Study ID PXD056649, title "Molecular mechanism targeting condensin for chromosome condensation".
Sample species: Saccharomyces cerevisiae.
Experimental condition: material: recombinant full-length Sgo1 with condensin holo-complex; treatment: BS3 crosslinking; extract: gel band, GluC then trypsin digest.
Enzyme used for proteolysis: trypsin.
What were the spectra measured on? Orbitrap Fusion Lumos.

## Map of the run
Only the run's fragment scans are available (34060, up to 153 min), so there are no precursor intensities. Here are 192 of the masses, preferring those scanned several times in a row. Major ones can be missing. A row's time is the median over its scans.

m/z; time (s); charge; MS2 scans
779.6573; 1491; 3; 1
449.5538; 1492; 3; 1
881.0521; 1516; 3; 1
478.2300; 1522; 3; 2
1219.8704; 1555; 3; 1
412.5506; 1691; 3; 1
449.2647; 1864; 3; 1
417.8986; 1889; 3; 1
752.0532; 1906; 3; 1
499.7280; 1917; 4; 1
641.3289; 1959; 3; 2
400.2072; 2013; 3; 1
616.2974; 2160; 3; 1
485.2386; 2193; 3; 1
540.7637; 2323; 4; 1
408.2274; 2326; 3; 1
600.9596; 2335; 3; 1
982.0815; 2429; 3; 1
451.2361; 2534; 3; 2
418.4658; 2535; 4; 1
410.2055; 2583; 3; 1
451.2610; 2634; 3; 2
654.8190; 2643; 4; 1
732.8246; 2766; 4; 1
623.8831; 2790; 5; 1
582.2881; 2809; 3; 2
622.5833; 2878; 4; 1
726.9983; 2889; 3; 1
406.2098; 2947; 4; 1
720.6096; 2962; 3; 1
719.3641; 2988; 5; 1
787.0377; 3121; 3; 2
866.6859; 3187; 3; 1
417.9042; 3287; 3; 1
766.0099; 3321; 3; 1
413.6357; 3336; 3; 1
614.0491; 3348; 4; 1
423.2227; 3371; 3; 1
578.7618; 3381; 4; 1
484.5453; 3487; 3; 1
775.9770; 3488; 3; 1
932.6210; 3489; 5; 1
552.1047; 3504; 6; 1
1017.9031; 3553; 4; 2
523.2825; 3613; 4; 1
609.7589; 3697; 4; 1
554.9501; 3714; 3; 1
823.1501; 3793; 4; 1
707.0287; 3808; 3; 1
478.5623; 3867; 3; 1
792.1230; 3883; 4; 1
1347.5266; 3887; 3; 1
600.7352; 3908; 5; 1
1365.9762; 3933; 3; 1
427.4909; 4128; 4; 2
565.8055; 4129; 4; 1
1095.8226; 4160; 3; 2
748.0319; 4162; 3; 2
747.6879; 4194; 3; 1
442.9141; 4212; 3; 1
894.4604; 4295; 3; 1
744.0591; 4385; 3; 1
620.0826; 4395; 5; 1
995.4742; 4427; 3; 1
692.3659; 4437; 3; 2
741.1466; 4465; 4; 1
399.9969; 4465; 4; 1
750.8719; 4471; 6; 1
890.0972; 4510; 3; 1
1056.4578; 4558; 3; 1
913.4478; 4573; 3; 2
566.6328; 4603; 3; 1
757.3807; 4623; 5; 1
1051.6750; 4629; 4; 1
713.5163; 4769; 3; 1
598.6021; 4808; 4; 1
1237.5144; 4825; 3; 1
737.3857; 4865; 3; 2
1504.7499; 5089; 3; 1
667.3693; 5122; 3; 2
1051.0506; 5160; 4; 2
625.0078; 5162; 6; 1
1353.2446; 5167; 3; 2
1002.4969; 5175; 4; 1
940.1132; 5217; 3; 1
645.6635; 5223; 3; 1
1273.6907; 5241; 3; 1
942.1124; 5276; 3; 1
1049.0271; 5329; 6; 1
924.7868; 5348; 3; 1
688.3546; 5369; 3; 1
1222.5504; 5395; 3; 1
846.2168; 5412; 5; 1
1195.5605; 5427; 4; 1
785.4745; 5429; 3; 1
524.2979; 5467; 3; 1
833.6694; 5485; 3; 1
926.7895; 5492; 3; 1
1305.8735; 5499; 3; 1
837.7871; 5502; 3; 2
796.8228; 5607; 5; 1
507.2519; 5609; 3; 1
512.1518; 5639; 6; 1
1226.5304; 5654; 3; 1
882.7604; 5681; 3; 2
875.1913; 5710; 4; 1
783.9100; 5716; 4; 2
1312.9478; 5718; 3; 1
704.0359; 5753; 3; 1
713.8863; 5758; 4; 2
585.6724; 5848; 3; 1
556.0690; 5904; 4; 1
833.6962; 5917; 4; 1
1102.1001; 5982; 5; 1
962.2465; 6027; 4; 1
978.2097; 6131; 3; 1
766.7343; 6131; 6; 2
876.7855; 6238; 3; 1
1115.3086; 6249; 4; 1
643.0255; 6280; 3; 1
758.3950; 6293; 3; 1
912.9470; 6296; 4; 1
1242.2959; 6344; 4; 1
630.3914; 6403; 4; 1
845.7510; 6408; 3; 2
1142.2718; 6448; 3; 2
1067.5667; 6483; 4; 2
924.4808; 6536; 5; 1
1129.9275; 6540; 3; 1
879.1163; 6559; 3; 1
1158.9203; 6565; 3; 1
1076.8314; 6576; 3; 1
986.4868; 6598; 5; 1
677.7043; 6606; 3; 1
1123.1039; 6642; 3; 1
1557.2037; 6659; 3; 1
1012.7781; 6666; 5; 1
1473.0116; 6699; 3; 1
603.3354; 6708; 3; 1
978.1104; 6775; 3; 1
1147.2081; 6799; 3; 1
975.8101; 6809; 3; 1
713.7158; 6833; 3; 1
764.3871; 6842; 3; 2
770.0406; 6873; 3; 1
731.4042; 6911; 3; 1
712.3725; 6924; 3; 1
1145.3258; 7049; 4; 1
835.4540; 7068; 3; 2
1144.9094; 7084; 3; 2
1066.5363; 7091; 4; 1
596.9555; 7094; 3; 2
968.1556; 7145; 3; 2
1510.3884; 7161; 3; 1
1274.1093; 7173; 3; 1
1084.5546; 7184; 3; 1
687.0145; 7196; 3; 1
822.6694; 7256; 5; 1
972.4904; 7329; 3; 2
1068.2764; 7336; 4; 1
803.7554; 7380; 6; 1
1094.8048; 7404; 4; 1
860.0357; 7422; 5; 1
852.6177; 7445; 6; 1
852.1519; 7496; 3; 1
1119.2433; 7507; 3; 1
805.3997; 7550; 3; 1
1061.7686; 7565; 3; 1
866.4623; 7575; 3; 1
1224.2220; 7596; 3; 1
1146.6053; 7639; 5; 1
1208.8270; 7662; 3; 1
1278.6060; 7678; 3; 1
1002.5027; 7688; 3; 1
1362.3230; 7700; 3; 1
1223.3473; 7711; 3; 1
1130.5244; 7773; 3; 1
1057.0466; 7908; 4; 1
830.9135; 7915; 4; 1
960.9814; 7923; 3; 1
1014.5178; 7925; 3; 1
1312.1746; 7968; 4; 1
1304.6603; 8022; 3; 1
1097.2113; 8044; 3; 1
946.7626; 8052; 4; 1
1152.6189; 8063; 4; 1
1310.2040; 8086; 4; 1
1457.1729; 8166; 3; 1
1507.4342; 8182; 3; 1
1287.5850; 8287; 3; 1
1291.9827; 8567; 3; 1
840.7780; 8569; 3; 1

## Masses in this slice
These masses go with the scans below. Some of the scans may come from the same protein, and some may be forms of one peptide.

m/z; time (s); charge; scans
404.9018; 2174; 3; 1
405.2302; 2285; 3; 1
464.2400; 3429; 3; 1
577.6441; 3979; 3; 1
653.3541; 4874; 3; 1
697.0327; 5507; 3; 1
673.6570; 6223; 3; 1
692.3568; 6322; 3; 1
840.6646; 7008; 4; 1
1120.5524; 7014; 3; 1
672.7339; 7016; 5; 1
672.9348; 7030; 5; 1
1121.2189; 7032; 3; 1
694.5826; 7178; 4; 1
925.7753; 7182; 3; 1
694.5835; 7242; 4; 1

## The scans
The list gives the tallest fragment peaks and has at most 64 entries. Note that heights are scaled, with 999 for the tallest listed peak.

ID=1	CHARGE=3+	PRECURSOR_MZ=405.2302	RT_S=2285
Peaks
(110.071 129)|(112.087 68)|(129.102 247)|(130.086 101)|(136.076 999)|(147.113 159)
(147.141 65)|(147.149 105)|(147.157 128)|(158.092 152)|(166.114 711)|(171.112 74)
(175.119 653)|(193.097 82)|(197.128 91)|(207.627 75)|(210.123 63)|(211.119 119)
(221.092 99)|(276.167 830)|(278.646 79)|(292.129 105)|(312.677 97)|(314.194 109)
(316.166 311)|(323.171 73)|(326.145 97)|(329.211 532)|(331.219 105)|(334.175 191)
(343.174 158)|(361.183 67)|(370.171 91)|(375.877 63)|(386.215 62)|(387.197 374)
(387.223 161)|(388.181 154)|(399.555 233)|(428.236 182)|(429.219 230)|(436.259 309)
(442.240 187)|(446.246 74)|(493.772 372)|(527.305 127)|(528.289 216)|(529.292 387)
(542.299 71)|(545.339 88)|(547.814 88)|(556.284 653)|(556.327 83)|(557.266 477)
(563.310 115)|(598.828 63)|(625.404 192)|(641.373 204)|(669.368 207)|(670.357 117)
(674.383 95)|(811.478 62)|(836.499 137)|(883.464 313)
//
Call: ARDVNIVN(deam)RR (99%)
From: Condensin complex subunit 3 (YCG1, Q06680)
Ion assignments: 175.12: y1 +R | 331.22: y2 +R | 166.11: y2++ | 446.25: y3 +N(deam) | 436.26: y7++ | 493.77: y8++ +D | 343.17: b3 +ARD | 442.24: b4 +V | 556.28: b5 +N | 278.65: b5++ | 669.37: b6 +I | 883.46: b8 +VN(deam) | 158.09: y1-NH3 | 314.19: y2-NH3 | 428.24: y3-H2O | 429.22: y3-NH3 | 527.31: y4-H2O | 528.29: y4-NH3 | 641.37: y5-NH3 | 563.31: y9-NH3++ | 211.12: b2-NH3 | 326.15: b3-NH3 | 399.56: precursor-NH3+++ | 112.09: imm R-NH3

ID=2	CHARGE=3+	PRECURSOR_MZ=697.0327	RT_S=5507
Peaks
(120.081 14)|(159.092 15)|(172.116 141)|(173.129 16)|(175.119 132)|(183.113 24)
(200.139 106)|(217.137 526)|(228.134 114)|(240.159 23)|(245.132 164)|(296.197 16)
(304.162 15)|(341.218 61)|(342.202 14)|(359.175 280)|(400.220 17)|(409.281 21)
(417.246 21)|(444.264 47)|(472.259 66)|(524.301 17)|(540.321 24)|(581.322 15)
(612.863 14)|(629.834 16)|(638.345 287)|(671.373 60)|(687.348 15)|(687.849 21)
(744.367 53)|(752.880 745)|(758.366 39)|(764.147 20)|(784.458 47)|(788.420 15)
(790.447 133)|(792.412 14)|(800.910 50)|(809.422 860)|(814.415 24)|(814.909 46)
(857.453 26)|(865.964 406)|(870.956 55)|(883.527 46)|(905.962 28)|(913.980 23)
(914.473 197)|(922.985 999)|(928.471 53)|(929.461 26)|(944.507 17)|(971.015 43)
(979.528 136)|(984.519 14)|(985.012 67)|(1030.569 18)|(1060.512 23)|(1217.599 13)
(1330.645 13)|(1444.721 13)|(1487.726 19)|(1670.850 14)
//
Call: MLNLINDNNTRPYILER (99%)
From: Condensin complex subunit 3 (YCG1, Q06680)
Ion assignments: 175.12: y1 +R | 304.16: y2 +E | 417.25: y3 +L | 790.45: y6 +PYI | 524.30: y8++ +TR | 581.32: y9++ +N | 638.35: y10++ +N | 752.88: y12++ +ND | 809.42: y13++ +I | 865.96: y14++ +L | 922.99: y15++ +N | 979.53: y16++ +L | 245.13: b2 +ML | 359.18: b3 +N | 472.26: b4 +L | 814.42: b7 +IND | 400.22: y3-NH3 | 1030.57: y8-NH3 | 629.83: y10-NH3++ | 687.35: y11-NH3++ | 1487.73: y12-NH3 | 744.37: y12-NH3++ | 800.91: y13-NH3++ | 857.45: y14-NH3++ | 913.98: y15-H2O++ | 914.47: y15-NH3++ | 971.02: y16-NH3++ | 217.14: a2 | 444.26: a4 | 200.14: int LN-CO | 228.13: int LN | 341.22: int LNL | 687.85: y11-NH3++ M+1

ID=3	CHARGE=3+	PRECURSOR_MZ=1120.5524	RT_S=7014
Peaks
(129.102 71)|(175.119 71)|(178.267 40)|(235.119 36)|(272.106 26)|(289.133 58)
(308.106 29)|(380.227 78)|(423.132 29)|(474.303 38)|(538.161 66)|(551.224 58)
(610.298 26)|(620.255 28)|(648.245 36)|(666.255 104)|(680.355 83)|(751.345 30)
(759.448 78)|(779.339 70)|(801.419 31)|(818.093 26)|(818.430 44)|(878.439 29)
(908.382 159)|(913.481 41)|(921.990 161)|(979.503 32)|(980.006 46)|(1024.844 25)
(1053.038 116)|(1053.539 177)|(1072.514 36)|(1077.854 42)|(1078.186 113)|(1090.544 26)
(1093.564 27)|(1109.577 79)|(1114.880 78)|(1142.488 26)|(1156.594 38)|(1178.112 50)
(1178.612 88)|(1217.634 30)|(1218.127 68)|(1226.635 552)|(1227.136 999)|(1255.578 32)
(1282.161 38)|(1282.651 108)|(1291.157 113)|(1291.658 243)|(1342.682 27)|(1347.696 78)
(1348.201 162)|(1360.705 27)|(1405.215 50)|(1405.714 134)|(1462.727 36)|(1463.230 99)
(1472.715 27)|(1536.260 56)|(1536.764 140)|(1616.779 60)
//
Call: KC(cam)FDDIEPHIFDQLIEWGLEDRELSVR (99%)
From: Condensin complex subunit 3 (YCG1, Q06680)
Ion assignments: 175.12: y1 +R | 474.30: y4 +LSV | 759.45: y6 +RE | 380.23: y6++ | 680.36: y11++ | 801.42: y13++ +IE | 921.99: y15++ +QL | 979.50: y16++ +D | 1053.04: y17++ +F | 1109.58: y18++ +I | 1178.11: y19++ +H | 1226.64: y20++ +P | 1291.16: y21++ +E | 1347.70: y22++ +I | 1405.22: y23++ +D | 1462.73: y24++ +D | 1536.26: y25++ +F | 1077.85: y26+++ +C(cam) | 289.13: b2 +KC(cam) | 551.22: b4 +FD | 666.26: b5 +D | 779.34: b6 +I | 908.38: b7 +E | 1142.49: b9 +PH | 1255.58: b10 +I | 1156.59: y10-NH3 | 1342.68: y11-NH3 | 913.48: y15-NH3++ | 1217.63: y20-H2O++ | 1218.13: y20-NH3++ | 1282.16: y21-H2O++ | 1282.65: y21-NH3++ | 272.11: b2-NH3 | 648.25: b5-H2O | 751.35: a6 | 1114.88: precursor-NH3+++ | 235.12: int PH | 308.11: int C(cam)F | 423.13: int C(cam)FD | 538.16: int C(cam)FDD | 610.30: int PHIFD | 980.01: y16++ M+1 | 1053.54: y17++ M+1 | 1078.19: y26+++ M+1 | 1178.61: y19++ M+1 | 1227.14: y20++ M+1 | 1291.66: y21++ M+1 | 1348.20: y22++ M+1 | 1405.71: y23++ M+1 | 1463.23: y24++ M+1 | 1536.76: y25++ M+1

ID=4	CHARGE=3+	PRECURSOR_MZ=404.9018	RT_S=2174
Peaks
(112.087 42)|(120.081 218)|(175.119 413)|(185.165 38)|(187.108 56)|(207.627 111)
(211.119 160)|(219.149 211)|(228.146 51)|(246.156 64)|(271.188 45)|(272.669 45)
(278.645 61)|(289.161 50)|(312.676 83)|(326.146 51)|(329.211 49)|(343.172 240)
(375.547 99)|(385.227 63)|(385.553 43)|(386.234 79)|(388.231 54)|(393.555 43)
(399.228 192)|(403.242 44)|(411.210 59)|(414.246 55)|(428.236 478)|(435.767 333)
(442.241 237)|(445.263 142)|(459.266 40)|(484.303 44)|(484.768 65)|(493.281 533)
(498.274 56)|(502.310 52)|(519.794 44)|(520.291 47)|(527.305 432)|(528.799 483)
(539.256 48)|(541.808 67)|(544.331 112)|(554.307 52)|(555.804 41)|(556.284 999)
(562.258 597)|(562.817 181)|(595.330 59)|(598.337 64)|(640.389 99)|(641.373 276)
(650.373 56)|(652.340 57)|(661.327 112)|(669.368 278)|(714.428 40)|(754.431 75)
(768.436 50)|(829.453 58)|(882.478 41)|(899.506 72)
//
Against scan 1, this peptide measures about 0.99 Da lighter. The peaks in common include scan 1's b3, b4, b5, b5++, b6 and y1. Shifted by that mass, divided by the ion's charge: that scan's b8 to 882.48, y3 to 445.26, y7++ to 435.77, y8++ to 493.28.
Call: ARDVNIVNRR (99%)
From: Condensin complex subunit 3 (YCG1, Q06680)
Ion assignments: 175.12: y1 +R | 445.26: y3 +NR | 544.33: y4 +V | 272.67: y4++ | 329.21: y5++ +I | 386.23: y6++ +N | 435.77: y7++ +V | 493.28: y8++ +D | 228.15: b2 +AR | 343.17: b3 +D | 442.24: b4 +V | 556.28: b5 +N | 278.65: b5++ | 669.37: b6 +I | 768.44: b7 +V | 882.48: b8 +N | 519.79: b9++ +R | 428.24: y3-NH3 | 527.31: y4-NH3 | 640.39: y5-NH3 | 754.43: y6-NH3 | 484.77: y8-NH3++ | 562.82: y9-NH3++ | 211.12: b2-NH3 | 326.15: b3-NH3 | 539.26: b5-NH3 | 652.34: b6-NH3 | 414.25: a4 | 641.37: a6 | 399.23: precursor-NH3+++ | 112.09: imm R-NH3 | 520.29: b9++ M+1

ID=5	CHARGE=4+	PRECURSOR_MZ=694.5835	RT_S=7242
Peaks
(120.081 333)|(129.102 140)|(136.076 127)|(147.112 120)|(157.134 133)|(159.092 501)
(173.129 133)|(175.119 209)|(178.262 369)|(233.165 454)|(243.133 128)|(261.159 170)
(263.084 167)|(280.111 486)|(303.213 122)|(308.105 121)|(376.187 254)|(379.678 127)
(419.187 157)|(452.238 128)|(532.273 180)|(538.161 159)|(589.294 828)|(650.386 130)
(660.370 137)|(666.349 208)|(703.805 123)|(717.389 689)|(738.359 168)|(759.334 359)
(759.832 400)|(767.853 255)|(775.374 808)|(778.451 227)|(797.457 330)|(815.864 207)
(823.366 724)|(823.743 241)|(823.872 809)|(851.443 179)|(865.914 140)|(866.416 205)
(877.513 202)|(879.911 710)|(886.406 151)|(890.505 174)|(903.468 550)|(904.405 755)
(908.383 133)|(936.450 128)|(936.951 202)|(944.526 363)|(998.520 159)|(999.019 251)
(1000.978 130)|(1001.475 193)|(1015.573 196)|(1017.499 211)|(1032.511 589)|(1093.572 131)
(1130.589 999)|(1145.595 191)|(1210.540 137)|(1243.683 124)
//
Call: KC(cam)FDDIEPHIFDQLIEWGLEDR (90%)
From: Condensin complex subunit 3 (YCG1, Q06680)
Ion assignments: 175.12: y1 +R | 419.19: y3 +ED | 532.27: y4 +L | 589.29: y5 +G | 775.37: y6 +W | 904.41: y7 +E | 1017.50: y8 +I | 1130.59: y9 +L | 908.38: b7 | 759.33: b12++ | 823.37: b13++ +Q | 879.91: b14++ +L | 936.45: b15++ +I | 1000.98: b16++ +E | 379.68: y6-NH3++ | 886.41: y7-H2O | 233.17: int IF-CO | 243.13: int IE | 261.16: int IF | 280.11: int C(cam)F-CO | 308.11: int C(cam)F | 376.19: int IFD | 538.16: int C(cam)FDD | 738.36: int PHIFDQ | 120.08: imm F | 159.09: imm W | 759.83: b12++ M+1 | 823.87: b13++ M+1 | 936.95: b15++ M+1 | 1001.48: b16++ M+1

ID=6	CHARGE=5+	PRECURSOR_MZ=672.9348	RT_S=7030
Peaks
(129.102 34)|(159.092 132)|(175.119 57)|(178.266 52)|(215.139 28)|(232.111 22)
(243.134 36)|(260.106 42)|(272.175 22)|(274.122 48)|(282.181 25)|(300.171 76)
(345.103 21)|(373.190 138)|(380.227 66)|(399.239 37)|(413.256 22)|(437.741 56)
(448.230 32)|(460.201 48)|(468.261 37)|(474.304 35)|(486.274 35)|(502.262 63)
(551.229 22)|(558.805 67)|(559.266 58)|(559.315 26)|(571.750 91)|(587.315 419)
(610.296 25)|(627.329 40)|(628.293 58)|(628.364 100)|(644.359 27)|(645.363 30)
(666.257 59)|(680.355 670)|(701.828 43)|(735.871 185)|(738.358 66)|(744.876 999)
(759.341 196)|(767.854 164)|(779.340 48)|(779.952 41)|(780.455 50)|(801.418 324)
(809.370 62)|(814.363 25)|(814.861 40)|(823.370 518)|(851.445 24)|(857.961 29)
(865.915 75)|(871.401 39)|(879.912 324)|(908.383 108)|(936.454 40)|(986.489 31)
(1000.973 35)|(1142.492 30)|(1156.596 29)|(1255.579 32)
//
Call: KC(cam)FDDIEPHIFDQLIEWGLEDRELSVR via the M+1 peak (99%)
From: Condensin complex subunit 3 (YCG1, Q06680)
Ion assignments: 175.12: y1 +R | 474.30: y4 +LSV | 380.23: y6++ +RE | 437.74: y7++ +D | 502.26: y8++ +E | 558.81: y9++ +L | 587.32: y10++ +G | 680.36: y11++ +W | 744.88: y12++ +E | 801.42: y13++ +I | 857.96: y14++ +L | 551.23: b4 | 666.26: b5 +D | 779.34: b6 +I | 908.38: b7 +E | 1142.49: b9 +PH | 571.75: b9++ | 1255.58: b10 +I | 628.29: b10++ | 701.83: b11++ +F | 759.34: b12++ +D | 823.37: b13++ +Q | 879.91: b14++ +L | 936.45: b15++ +I | 1000.97: b16++ +E | 986.49: y8-NH3 | 1156.60: y10-NH3 | 735.87: y12-H2O++ | 814.36: b13-H2O++ | 814.86: b13-NH3++ | 871.40: b14-NH3++ | 215.14: int IE-CO | 243.13: int IE | 610.30: int PHIFD | 738.36: int PHIFDQ | 159.09: imm W

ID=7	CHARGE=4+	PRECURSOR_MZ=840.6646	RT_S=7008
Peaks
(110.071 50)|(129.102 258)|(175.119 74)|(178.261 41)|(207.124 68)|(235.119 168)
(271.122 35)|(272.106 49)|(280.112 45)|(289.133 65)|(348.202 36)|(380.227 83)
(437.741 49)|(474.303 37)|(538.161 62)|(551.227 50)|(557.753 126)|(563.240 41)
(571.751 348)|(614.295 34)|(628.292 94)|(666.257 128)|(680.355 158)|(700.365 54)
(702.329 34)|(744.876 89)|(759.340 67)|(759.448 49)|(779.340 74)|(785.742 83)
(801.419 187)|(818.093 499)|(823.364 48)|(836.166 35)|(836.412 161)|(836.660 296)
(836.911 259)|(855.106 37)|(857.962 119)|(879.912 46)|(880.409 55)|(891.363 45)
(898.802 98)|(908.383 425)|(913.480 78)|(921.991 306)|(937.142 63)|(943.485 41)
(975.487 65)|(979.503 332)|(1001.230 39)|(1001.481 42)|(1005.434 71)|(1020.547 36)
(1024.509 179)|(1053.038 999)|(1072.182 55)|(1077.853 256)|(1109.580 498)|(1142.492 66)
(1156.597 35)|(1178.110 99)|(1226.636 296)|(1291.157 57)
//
The same neutral mass as scan 3, in a different charge state and at about the same time. Recurring here: scan 3's y15++, y16++, y17++, y18++, y19++, y20++, y21++ and y26+++.
Call: KC(cam)FDDIEPHIFDQLIEWGLEDRELSVR (99%)
From: Condensin complex subunit 3 (YCG1, Q06680)
Ion assignments: 175.12: y1 +R | 474.30: y4 +LSV | 759.45: y6 +RE | 380.23: y6++ | 437.74: y7++ +D | 680.36: y11++ | 744.88: y12++ +E | 801.42: y13++ +I | 857.96: y14++ +L | 921.99: y15++ +Q | 979.50: y16++ +D | 1053.04: y17++ +F | 1109.58: y18++ +I | 1178.11: y19++ +H | 785.74: y19+++ | 1226.64: y20++ +P | 818.09: y20+++ | 1291.16: y21++ +E | 898.80: y22+++ +I | 937.14: y23+++ +D | 975.49: y24+++ +D | 1024.51: y25+++ +F | 1077.85: y26+++ +C(cam) | 289.13: b2 +KC(cam) | 551.23: b4 +FD | 666.26: b5 +D | 779.34: b6 +I | 908.38: b7 +E | 1005.43: b8 +P | 1142.49: b9 +H | 571.75: b9++ | 628.29: b10++ +I | 759.34: b12++ +FD | 823.36: b13++ +Q | 879.91: b14++ +L | 1156.60: y10-NH3 | 913.48: y15-NH3++ | 271.12: b2-H2O | 272.11: b2-NH3 | 891.36: b7-NH3 | 563.24: b9-NH3++ | 836.17: precursor-H2O++++ | 836.41: precursor-NH3++++ | 207.12: int PH-CO | 235.12: int PH | 348.20: int PHI | 538.16: int C(cam)FDD | 110.07: imm H | 836.66: precursor-NH3++++ M+1 | 836.91: precursor-NH3++++ M+2 | 880.41: b14++ M+1

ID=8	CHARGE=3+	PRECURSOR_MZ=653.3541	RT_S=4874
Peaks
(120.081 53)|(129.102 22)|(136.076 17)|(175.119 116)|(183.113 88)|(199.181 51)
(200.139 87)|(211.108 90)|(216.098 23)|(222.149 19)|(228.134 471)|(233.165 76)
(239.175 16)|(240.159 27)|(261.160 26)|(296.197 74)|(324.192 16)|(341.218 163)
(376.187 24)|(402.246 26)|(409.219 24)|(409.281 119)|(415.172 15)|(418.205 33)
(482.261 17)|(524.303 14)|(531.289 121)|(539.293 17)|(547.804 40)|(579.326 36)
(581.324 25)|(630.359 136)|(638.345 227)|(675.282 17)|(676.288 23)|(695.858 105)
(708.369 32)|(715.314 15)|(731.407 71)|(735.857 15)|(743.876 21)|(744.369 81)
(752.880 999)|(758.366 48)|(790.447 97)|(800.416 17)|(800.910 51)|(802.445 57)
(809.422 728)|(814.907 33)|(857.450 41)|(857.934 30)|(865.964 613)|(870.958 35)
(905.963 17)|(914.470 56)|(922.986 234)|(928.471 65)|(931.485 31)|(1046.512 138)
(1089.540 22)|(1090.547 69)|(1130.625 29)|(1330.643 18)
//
Compared with scan 2, this peptide measures about 131.04 Da lighter. Shared peaks include that scan's y6, y8++, y9++, y10++, y12++, y13++, y14++ and y15++. Shifted by that mass: scan 2's b3 to 228.13 (b2 here), b4 to 341.22 (b3 here).
Call: LNLINDNNTRPYILER (99%)
From: Condensin complex subunit 3 (YCG1, Q06680)
Ion assignments: 175.12: y1 +R | 790.45: y6 | 524.30: y8++ +TR | 581.32: y9++ +N | 638.35: y10++ +N | 695.86: y11++ +D | 752.88: y12++ +N | 809.42: y13++ +I | 865.96: y14++ +L | 922.99: y15++ +N | 228.13: b2 +LN | 341.22: b3 +L | 743.88: y12-H2O++ | 744.37: y12-NH3++ | 800.42: y13-H2O++ | 800.91: y13-NH3++ | 857.45: y14-NH3++ | 914.47: y15-NH3++ | 211.11: b2-NH3 | 324.19: b3-NH3 | 200.14: a2 | 216.10: int NT | 136.08: imm Y

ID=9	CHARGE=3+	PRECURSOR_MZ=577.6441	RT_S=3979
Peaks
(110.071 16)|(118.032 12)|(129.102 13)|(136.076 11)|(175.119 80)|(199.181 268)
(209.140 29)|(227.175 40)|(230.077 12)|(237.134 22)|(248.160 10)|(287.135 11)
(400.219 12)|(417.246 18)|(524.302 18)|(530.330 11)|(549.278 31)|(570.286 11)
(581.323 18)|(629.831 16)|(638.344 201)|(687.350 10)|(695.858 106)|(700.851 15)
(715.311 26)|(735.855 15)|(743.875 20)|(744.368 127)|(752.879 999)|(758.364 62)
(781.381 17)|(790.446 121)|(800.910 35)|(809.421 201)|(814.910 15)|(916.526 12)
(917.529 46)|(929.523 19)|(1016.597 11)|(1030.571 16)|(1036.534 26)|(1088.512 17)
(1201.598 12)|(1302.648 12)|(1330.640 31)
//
Relative to scan 8, the neutral mass is about 227.13 Da lighter. The peaks in common include scan 8's y1, y6, y8++, y9++, y10++, y11++, y12++ and y13++.
Call: LINDNNTRPYILER (99%)
From: Condensin complex subunit 3 (YCG1, Q06680)
Ion assignments: 175.12: y1 +R | 417.25: y3 +LE | 530.33: y4 +I | 790.45: y6 +PY | 524.30: y8++ +TR | 581.32: y9++ +N | 638.34: y10++ +N | 695.86: y11++ +D | 752.88: y12++ +N | 809.42: y13++ +I | 227.18: b2 +LI | 570.29: b5 +NDN | 1201.60: b10 | 287.14: y2-NH3 | 400.22: y3-NH3 | 929.52: y7-NH3 | 1030.57: y8-NH3 | 629.83: y10-NH3++ | 687.35: y11-NH3++ | 743.88: y12-H2O++ | 744.37: y12-NH3++ | 800.91: y13-NH3++ | 199.18: a2 | 230.08: int ND | 136.08: imm Y

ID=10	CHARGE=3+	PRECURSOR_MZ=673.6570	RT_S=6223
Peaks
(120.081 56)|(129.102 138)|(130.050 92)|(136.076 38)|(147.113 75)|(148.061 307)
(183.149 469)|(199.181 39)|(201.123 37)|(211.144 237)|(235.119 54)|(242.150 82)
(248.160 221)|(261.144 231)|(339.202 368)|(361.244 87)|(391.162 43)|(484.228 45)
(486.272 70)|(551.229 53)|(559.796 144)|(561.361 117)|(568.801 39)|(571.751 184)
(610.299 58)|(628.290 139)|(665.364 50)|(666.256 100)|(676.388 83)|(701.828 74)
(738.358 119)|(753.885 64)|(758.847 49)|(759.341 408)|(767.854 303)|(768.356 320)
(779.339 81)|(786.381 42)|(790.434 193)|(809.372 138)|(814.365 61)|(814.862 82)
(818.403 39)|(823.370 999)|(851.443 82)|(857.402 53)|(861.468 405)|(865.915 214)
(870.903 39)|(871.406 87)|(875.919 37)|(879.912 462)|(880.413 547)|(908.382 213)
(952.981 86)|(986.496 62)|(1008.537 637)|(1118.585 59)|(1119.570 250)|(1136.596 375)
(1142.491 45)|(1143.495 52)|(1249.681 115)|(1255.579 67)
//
Compared with scan 5, this peptide measures about 756.36 Da lighter. Shared peaks include that scan's b7, b12++, b13++ and b14++. Shifted by that mass: scan 5's y8 to 261.14 (y2 here).
Call: KC(cam)FDDIEPHIFDQLIE (99%)
From: Condensin complex subunit 3 (YCG1, Q06680)
Ion assignments: 148.06: y1 +E | 261.14: y2 +I | 865.92: y14++ | 551.23: b4 | 666.26: b5 +D | 779.34: b6 +I | 908.38: b7 +E | 1142.49: b9 +PH | 571.75: b9++ | 1255.58: b10 +I | 628.29: b10++ | 701.83: b11++ +F | 759.34: b12++ +D | 823.37: b13++ +Q | 879.91: b14++ +L | 130.05: y1-H2O | 857.40: y14-NH3++ | 814.37: b13-H2O++ | 814.86: b13-NH3++ | 870.90: b14-H2O++ | 871.41: b14-NH3++ | 391.16: int FDQ | 610.30: int PHIFD | 738.36: int PHIFDQ | 120.08: imm F | 880.41: b14++ M+1 | 1143.50: b9 M+1

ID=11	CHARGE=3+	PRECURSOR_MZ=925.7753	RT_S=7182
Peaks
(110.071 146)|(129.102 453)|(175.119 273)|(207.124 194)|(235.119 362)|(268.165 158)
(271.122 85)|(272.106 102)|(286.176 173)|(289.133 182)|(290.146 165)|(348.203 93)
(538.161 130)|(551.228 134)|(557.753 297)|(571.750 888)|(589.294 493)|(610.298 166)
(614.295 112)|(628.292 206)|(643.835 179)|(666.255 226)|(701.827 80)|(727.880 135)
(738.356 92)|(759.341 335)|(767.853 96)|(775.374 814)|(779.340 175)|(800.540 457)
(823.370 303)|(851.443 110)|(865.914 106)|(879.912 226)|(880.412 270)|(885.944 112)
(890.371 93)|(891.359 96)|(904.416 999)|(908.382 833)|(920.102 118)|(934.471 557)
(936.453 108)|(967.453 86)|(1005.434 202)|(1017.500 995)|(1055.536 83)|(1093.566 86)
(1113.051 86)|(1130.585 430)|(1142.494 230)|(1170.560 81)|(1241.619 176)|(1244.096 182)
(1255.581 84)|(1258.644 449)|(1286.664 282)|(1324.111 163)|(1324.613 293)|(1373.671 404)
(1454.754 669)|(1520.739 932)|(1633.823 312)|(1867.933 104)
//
The same neutral mass as scan 5, in a different charge state. The peaks in common include that scan's b14++, b15++, y1, y5, y6, y7, y8 and y9.
Call: KC(cam)FDDIEPHIFDQLIEWGLEDR (99%)
From: Condensin complex subunit 3 (YCG1, Q06680)
Ion assignments: 175.12: y1 +R | 290.15: y2 +D | 589.29: y5 +GLE | 775.37: y6 +W | 904.42: y7 +E | 1017.50: y8 +I | 1130.59: y9 +L | 1258.64: y10 +Q | 1373.67: y11 +D | 1520.74: y12 +F | 1633.82: y13 +I | 885.94: y14++ +H | 1867.93: y15 +P | 934.47: y15++ | 1055.54: y17++ +IE | 1113.05: y18++ +D | 1170.56: y19++ +D | 1244.10: y20++ +F | 1324.11: y21++ +C(cam) | 289.13: b2 +KC(cam) | 551.23: b4 +FD | 666.26: b5 +D | 779.34: b6 +I | 908.38: b7 +E | 1005.43: b8 +P | 1142.49: b9 +H | 571.75: b9++ | 1255.58: b10 +I | 628.29: b10++ | 701.83: b11++ +F | 759.34: b12++ +D | 823.37: b13++ +Q | 879.91: b14++ +L | 936.45: b15++ +I | 1241.62: y10-NH3 | 271.12: b2-H2O | 272.11: b2-NH3 | 890.37: b7-H2O | 891.36: b7-NH3 | 920.10: precursor-NH3+++ | 207.12: int PH-CO | 235.12: int PH | 348.20: int PHI | 538.16: int C(cam)FDD | 610.30: int PHIFD | 738.36: int PHIFDQ | 110.07: imm H | 880.41: b14++ M+1 | 1324.61: y21++ M+1

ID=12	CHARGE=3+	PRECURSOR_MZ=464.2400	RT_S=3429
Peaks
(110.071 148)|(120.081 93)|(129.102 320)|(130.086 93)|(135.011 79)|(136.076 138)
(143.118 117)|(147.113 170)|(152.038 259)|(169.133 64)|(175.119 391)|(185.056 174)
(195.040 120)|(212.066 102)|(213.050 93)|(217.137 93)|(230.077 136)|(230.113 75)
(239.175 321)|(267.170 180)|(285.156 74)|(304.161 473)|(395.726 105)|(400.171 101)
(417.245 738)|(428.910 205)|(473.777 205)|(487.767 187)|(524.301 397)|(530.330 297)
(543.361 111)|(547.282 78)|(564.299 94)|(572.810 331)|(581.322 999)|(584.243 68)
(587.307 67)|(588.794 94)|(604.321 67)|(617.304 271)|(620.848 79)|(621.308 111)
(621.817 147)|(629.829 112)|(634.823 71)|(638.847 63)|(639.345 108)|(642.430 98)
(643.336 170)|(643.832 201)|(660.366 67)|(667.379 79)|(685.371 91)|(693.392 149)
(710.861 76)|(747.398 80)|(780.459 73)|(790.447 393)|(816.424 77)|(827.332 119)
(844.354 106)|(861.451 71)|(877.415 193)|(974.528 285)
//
Compared with scan 9, the neutral mass is about 340.21 Da lighter. The peaks in common include scan 9's y1, y3, y4, y6, y8++ and y9++. Shifted by that mass: scan 9's b5 to 230.08 (b2 here).
Call: DNNTRPYILER (99%)
From: Condensin complex subunit 3 (YCG1, Q06680)
Ion assignments: 175.12: y1 +R | 304.16: y2 +E | 417.25: y3 +L | 530.33: y4 +I | 693.39: y5 +Y | 790.45: y6 +P | 395.73: y6++ | 473.78: y7++ +R | 524.30: y8++ +T | 581.32: y9++ +N | 230.08: b2 +DN | 572.81: y9-NH3++ | 629.83: y10-NH3++ | 212.07: b2-H2O | 213.05: b2-NH3 | 584.24: b5-NH3 | 844.35: b7-NH3 | 136.08: imm Y

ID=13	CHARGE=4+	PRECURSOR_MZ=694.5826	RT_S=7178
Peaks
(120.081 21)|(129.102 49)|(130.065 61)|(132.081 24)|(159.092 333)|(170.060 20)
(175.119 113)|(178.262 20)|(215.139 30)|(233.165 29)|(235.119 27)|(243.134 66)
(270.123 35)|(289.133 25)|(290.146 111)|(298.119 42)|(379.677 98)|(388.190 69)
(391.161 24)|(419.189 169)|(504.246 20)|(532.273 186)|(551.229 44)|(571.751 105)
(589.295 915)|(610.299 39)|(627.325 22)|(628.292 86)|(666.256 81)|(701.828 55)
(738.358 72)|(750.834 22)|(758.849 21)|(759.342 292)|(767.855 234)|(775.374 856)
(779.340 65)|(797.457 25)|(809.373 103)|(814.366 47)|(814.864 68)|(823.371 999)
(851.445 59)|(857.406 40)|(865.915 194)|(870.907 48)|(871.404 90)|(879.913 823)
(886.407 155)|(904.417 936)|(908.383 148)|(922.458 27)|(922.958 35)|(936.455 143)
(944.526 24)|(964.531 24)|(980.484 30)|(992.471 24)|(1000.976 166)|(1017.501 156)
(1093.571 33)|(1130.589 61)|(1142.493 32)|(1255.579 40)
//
The same neutral mass as scan 11, at another charge and at about the same time. The peaks in common include that scan's b15++, y1, y2, y5, y6, y7, y8 and y9.
Call: KC(cam)FDDIEPHIFDQLIEWGLEDR (99%)
From: Condensin complex subunit 3 (YCG1, Q06680)
Ion assignments: 175.12: y1 +R | 290.15: y2 +D | 419.19: y3 +E | 532.27: y4 +L | 589.30: y5 +G | 775.37: y6 +W | 388.19: y6++ | 904.42: y7 +E | 1017.50: y8 +I | 1130.59: y9 +L | 289.13: b2 +KC(cam) | 551.23: b4 +FD | 666.26: b5 +D | 779.34: b6 +I | 908.38: b7 +E | 1142.49: b9 +PH | 571.75: b9++ | 1255.58: b10 +I | 628.29: b10++ | 701.83: b11++ +F | 759.34: b12++ +D | 823.37: b13++ +Q | 879.91: b14++ +L | 936.46: b15++ +I | 1000.98: b16++ +E | 379.68: y6-NH3++ | 886.41: y7-H2O | 750.83: b12-NH3++ | 814.37: b13-H2O++ | 814.86: b13-NH3++ | 870.91: b14-H2O++ | 871.40: b14-NH3++ | 992.47: b16-NH3++ | 215.14: int IE-CO | 235.12: int PH | 243.13: int IE | 391.16: int FDQ | 504.25: int IFDQ | 610.30: int PHIFD | 738.36: int PHIFDQ | 120.08: imm F | 159.09: imm W

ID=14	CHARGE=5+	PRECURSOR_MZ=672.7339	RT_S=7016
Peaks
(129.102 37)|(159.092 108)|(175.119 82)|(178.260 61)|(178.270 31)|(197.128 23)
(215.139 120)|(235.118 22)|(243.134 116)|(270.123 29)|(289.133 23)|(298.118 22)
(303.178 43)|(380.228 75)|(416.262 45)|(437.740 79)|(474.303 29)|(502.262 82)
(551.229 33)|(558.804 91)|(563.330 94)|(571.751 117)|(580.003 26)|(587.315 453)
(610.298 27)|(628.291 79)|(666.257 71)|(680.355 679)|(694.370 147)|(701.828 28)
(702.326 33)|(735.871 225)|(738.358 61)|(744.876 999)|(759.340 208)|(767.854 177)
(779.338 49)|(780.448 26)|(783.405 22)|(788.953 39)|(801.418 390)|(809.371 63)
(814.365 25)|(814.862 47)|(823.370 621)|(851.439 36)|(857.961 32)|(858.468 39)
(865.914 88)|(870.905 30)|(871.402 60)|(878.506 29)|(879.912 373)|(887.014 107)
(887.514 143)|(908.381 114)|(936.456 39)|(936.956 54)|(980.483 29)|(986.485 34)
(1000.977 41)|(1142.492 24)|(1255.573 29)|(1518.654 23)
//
The same neutral mass as scan 3, in a different charge state and at about the same time. Shared peaks include that scan's b7, b9, b10, y1, y4, y6++, y11++ and y13++.
Call: KC(cam)FDDIEPHIFDQLIEWGLEDRELSVR (99%)
From: Condensin complex subunit 3 (YCG1, Q06680)
Ion assignments: 175.12: y1 +R | 474.30: y4 +LSV | 380.23: y6++ +RE | 437.74: y7++ +D | 502.26: y8++ +E | 558.80: y9++ +L | 587.32: y10++ +G | 680.36: y11++ +W | 744.88: y12++ +E | 801.42: y13++ +I | 857.96: y14++ +L | 289.13: b2 +KC(cam) | 551.23: b4 +FD | 666.26: b5 +D | 779.34: b6 +I | 908.38: b7 +E | 1142.49: b9 +PH | 571.75: b9++ | 1255.57: b10 +I | 628.29: b10++ | 701.83: b11++ +F | 759.34: b12++ +D | 823.37: b13++ +Q | 879.91: b14++ +L | 936.46: b15++ +I | 1000.98: b16++ +E | 986.49: y8-NH3 | 735.87: y12-H2O++ | 814.37: b13-H2O++ | 814.86: b13-NH3++ | 870.91: b14-H2O++ | 871.40: b14-NH3++ | 215.14: int IE-CO | 235.12: int PH | 243.13: int IE | 610.30: int PHIFD | 738.36: int PHIFDQ | 159.09: imm W | 702.33: b11++ M+1 | 858.47: y14++ M+1 | 936.96: b15++ M+1

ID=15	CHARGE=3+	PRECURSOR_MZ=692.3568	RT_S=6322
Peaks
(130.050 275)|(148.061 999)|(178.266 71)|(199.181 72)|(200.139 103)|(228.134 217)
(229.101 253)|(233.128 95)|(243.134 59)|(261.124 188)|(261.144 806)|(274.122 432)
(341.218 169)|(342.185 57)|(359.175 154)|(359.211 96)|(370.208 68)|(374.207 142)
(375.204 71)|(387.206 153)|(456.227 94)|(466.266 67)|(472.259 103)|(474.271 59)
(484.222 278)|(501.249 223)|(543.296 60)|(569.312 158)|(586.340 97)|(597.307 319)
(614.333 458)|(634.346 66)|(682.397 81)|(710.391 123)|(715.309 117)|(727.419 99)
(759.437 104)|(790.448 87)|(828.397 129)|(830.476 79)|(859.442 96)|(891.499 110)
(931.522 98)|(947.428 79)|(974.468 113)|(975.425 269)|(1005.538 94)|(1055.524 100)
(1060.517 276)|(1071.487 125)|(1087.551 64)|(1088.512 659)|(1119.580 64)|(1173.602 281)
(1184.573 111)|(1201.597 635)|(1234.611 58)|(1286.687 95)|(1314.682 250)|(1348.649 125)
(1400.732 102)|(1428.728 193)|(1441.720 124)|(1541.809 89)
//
Call: AAMLNLINDNNTRPYILE (99%)
From: Condensin complex subunit 3 (YCG1, Q06680)
Ion assignments: 148.06: y1 +E | 261.14: y2 +L | 634.35: y5 +PYI | 790.45: y6 +R | 891.50: y7 +T | 1005.54: y8 +N | 1119.58: y9 +N | 1234.61: y10 +D | 1348.65: y11 +N | 274.12: b3 +AAM | 387.21: b4 +L | 501.25: b5 +N | 614.33: b6 +L | 727.42: b7 +I | 1184.57: b11 | 1441.72: b13 +TR | 130.05: y1-H2O | 243.13: y2-H2O | 484.22: b5-NH3 | 597.31: b6-NH3 | 710.39: b7-NH3 | 359.21: a4 | 586.34: a6 | 200.14: int LN-CO | 228.13: int LN | 233.13: int PY-CO | 261.12: int PY | 341.22: int LNL | 359.18: int MLN | 374.21: int PYI | 472.26: int MLNL

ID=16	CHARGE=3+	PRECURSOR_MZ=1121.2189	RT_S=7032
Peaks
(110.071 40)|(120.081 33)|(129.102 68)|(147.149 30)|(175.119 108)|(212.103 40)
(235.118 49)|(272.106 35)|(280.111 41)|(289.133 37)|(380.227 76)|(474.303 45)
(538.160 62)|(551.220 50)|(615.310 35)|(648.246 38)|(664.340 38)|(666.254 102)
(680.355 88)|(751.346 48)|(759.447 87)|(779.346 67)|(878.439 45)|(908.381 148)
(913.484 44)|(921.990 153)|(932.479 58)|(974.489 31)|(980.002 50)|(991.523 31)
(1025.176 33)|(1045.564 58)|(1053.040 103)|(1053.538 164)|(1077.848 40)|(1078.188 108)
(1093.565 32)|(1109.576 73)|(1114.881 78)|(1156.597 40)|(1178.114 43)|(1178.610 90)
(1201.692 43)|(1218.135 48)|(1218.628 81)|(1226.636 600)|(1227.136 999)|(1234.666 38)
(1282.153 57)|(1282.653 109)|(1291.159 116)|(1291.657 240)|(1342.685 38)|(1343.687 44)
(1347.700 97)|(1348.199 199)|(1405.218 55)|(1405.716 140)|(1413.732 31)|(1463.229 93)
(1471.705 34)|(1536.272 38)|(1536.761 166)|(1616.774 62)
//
Call: KC(cam)FDDIEPHIFDQLIEWGLEDRELSVR via the M+2 peak (99%)
From: Condensin complex subunit 3 (YCG1, Q06680)
Ion assignments: 175.12: y1 +R | 474.30: y4 +LSV | 759.45: y6 +RE | 380.23: y6++ | 680.36: y11++ | 921.99: y15++ | 1053.04: y17++ +FD | 1109.58: y18++ +I | 1178.11: y19++ +H | 1226.64: y20++ +P | 1291.16: y21++ +E | 1347.70: y22++ +I | 1405.22: y23++ +D | 1536.27: y25++ +FD | 1077.85: y26+++ +C(cam) | 289.13: b2 +KC(cam) | 666.25: b5 +FDD | 779.35: b6 +I | 908.38: b7 +E | 1156.60: y10-NH3 | 1342.69: y11-NH3 | 1471.71: y12-NH3 | 913.48: y15-NH3++ | 1282.15: y21-H2O++ | 1282.65: y21-NH3++ | 272.11: b2-NH3 | 648.25: b5-H2O | 751.35: a6 | 1114.88: precursor-NH3+++ | 235.12: int PH | 538.16: int C(cam)FDD | 110.07: imm H | 120.08: imm F | 1053.54: y17++ M+1 | 1078.19: y26+++ M+1 | 1178.61: y19++ M+1 | 1227.14: y20++ M+1 | 1291.66: y21++ M+1 | 1343.69: y11-NH3 M+1 | 1348.20: y22++ M+1 | 1405.72: y23++ M+1 | 1536.76: y25++ M+1

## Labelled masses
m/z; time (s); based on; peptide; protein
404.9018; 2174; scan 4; ARDVNIVNRR; YCG1
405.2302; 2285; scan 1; ARDVNIVN(deam)RR; YCG1
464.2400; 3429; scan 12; DNNTRPYILER; YCG1
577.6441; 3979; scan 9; LINDNNTRPYILER; YCG1
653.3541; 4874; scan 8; LNLINDNNTRPYILER; YCG1
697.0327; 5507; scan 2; MLNLINDNNTRPYILER; YCG1
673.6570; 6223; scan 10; KC(cam)FDDIEPHIFDQLIE; YCG1
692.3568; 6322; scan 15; AAMLNLINDNNTRPYILE; YCG1
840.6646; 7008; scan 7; KC(cam)FDDIEPHIFDQLIEWGLEDRELSVR; YCG1
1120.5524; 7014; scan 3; KC(cam)FDDIEPHIFDQLIEWGLEDRELSVR; YCG1
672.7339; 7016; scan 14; KC(cam)FDDIEPHIFDQLIEWGLEDRELSVR; YCG1
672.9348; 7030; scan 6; KC(cam)FDDIEPHIFDQLIEWGLEDRELSVR via the M+1 peak; YCG1
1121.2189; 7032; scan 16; KC(cam)FDDIEPHIFDQLIEWGLEDRELSVR via the M+2 peak; YCG1
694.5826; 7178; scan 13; KC(cam)FDDIEPHIFDQLIEWGLEDR; YCG1
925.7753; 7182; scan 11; KC(cam)FDDIEPHIFDQLIEWGLEDR; YCG1
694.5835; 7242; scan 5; KC(cam)FDDIEPHIFDQLIEWGLEDR; YCG1

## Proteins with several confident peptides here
- Scans 1, 2, 3, 4, 5, 6, 7, 8, 9, 10, 11, 12, 13, 14, 15 and 16: 9 peptides of Condensin complex subunit 3 (YCG1, Q06680). These scans cover residues 225-253 and 266-292 of its 1035 residues.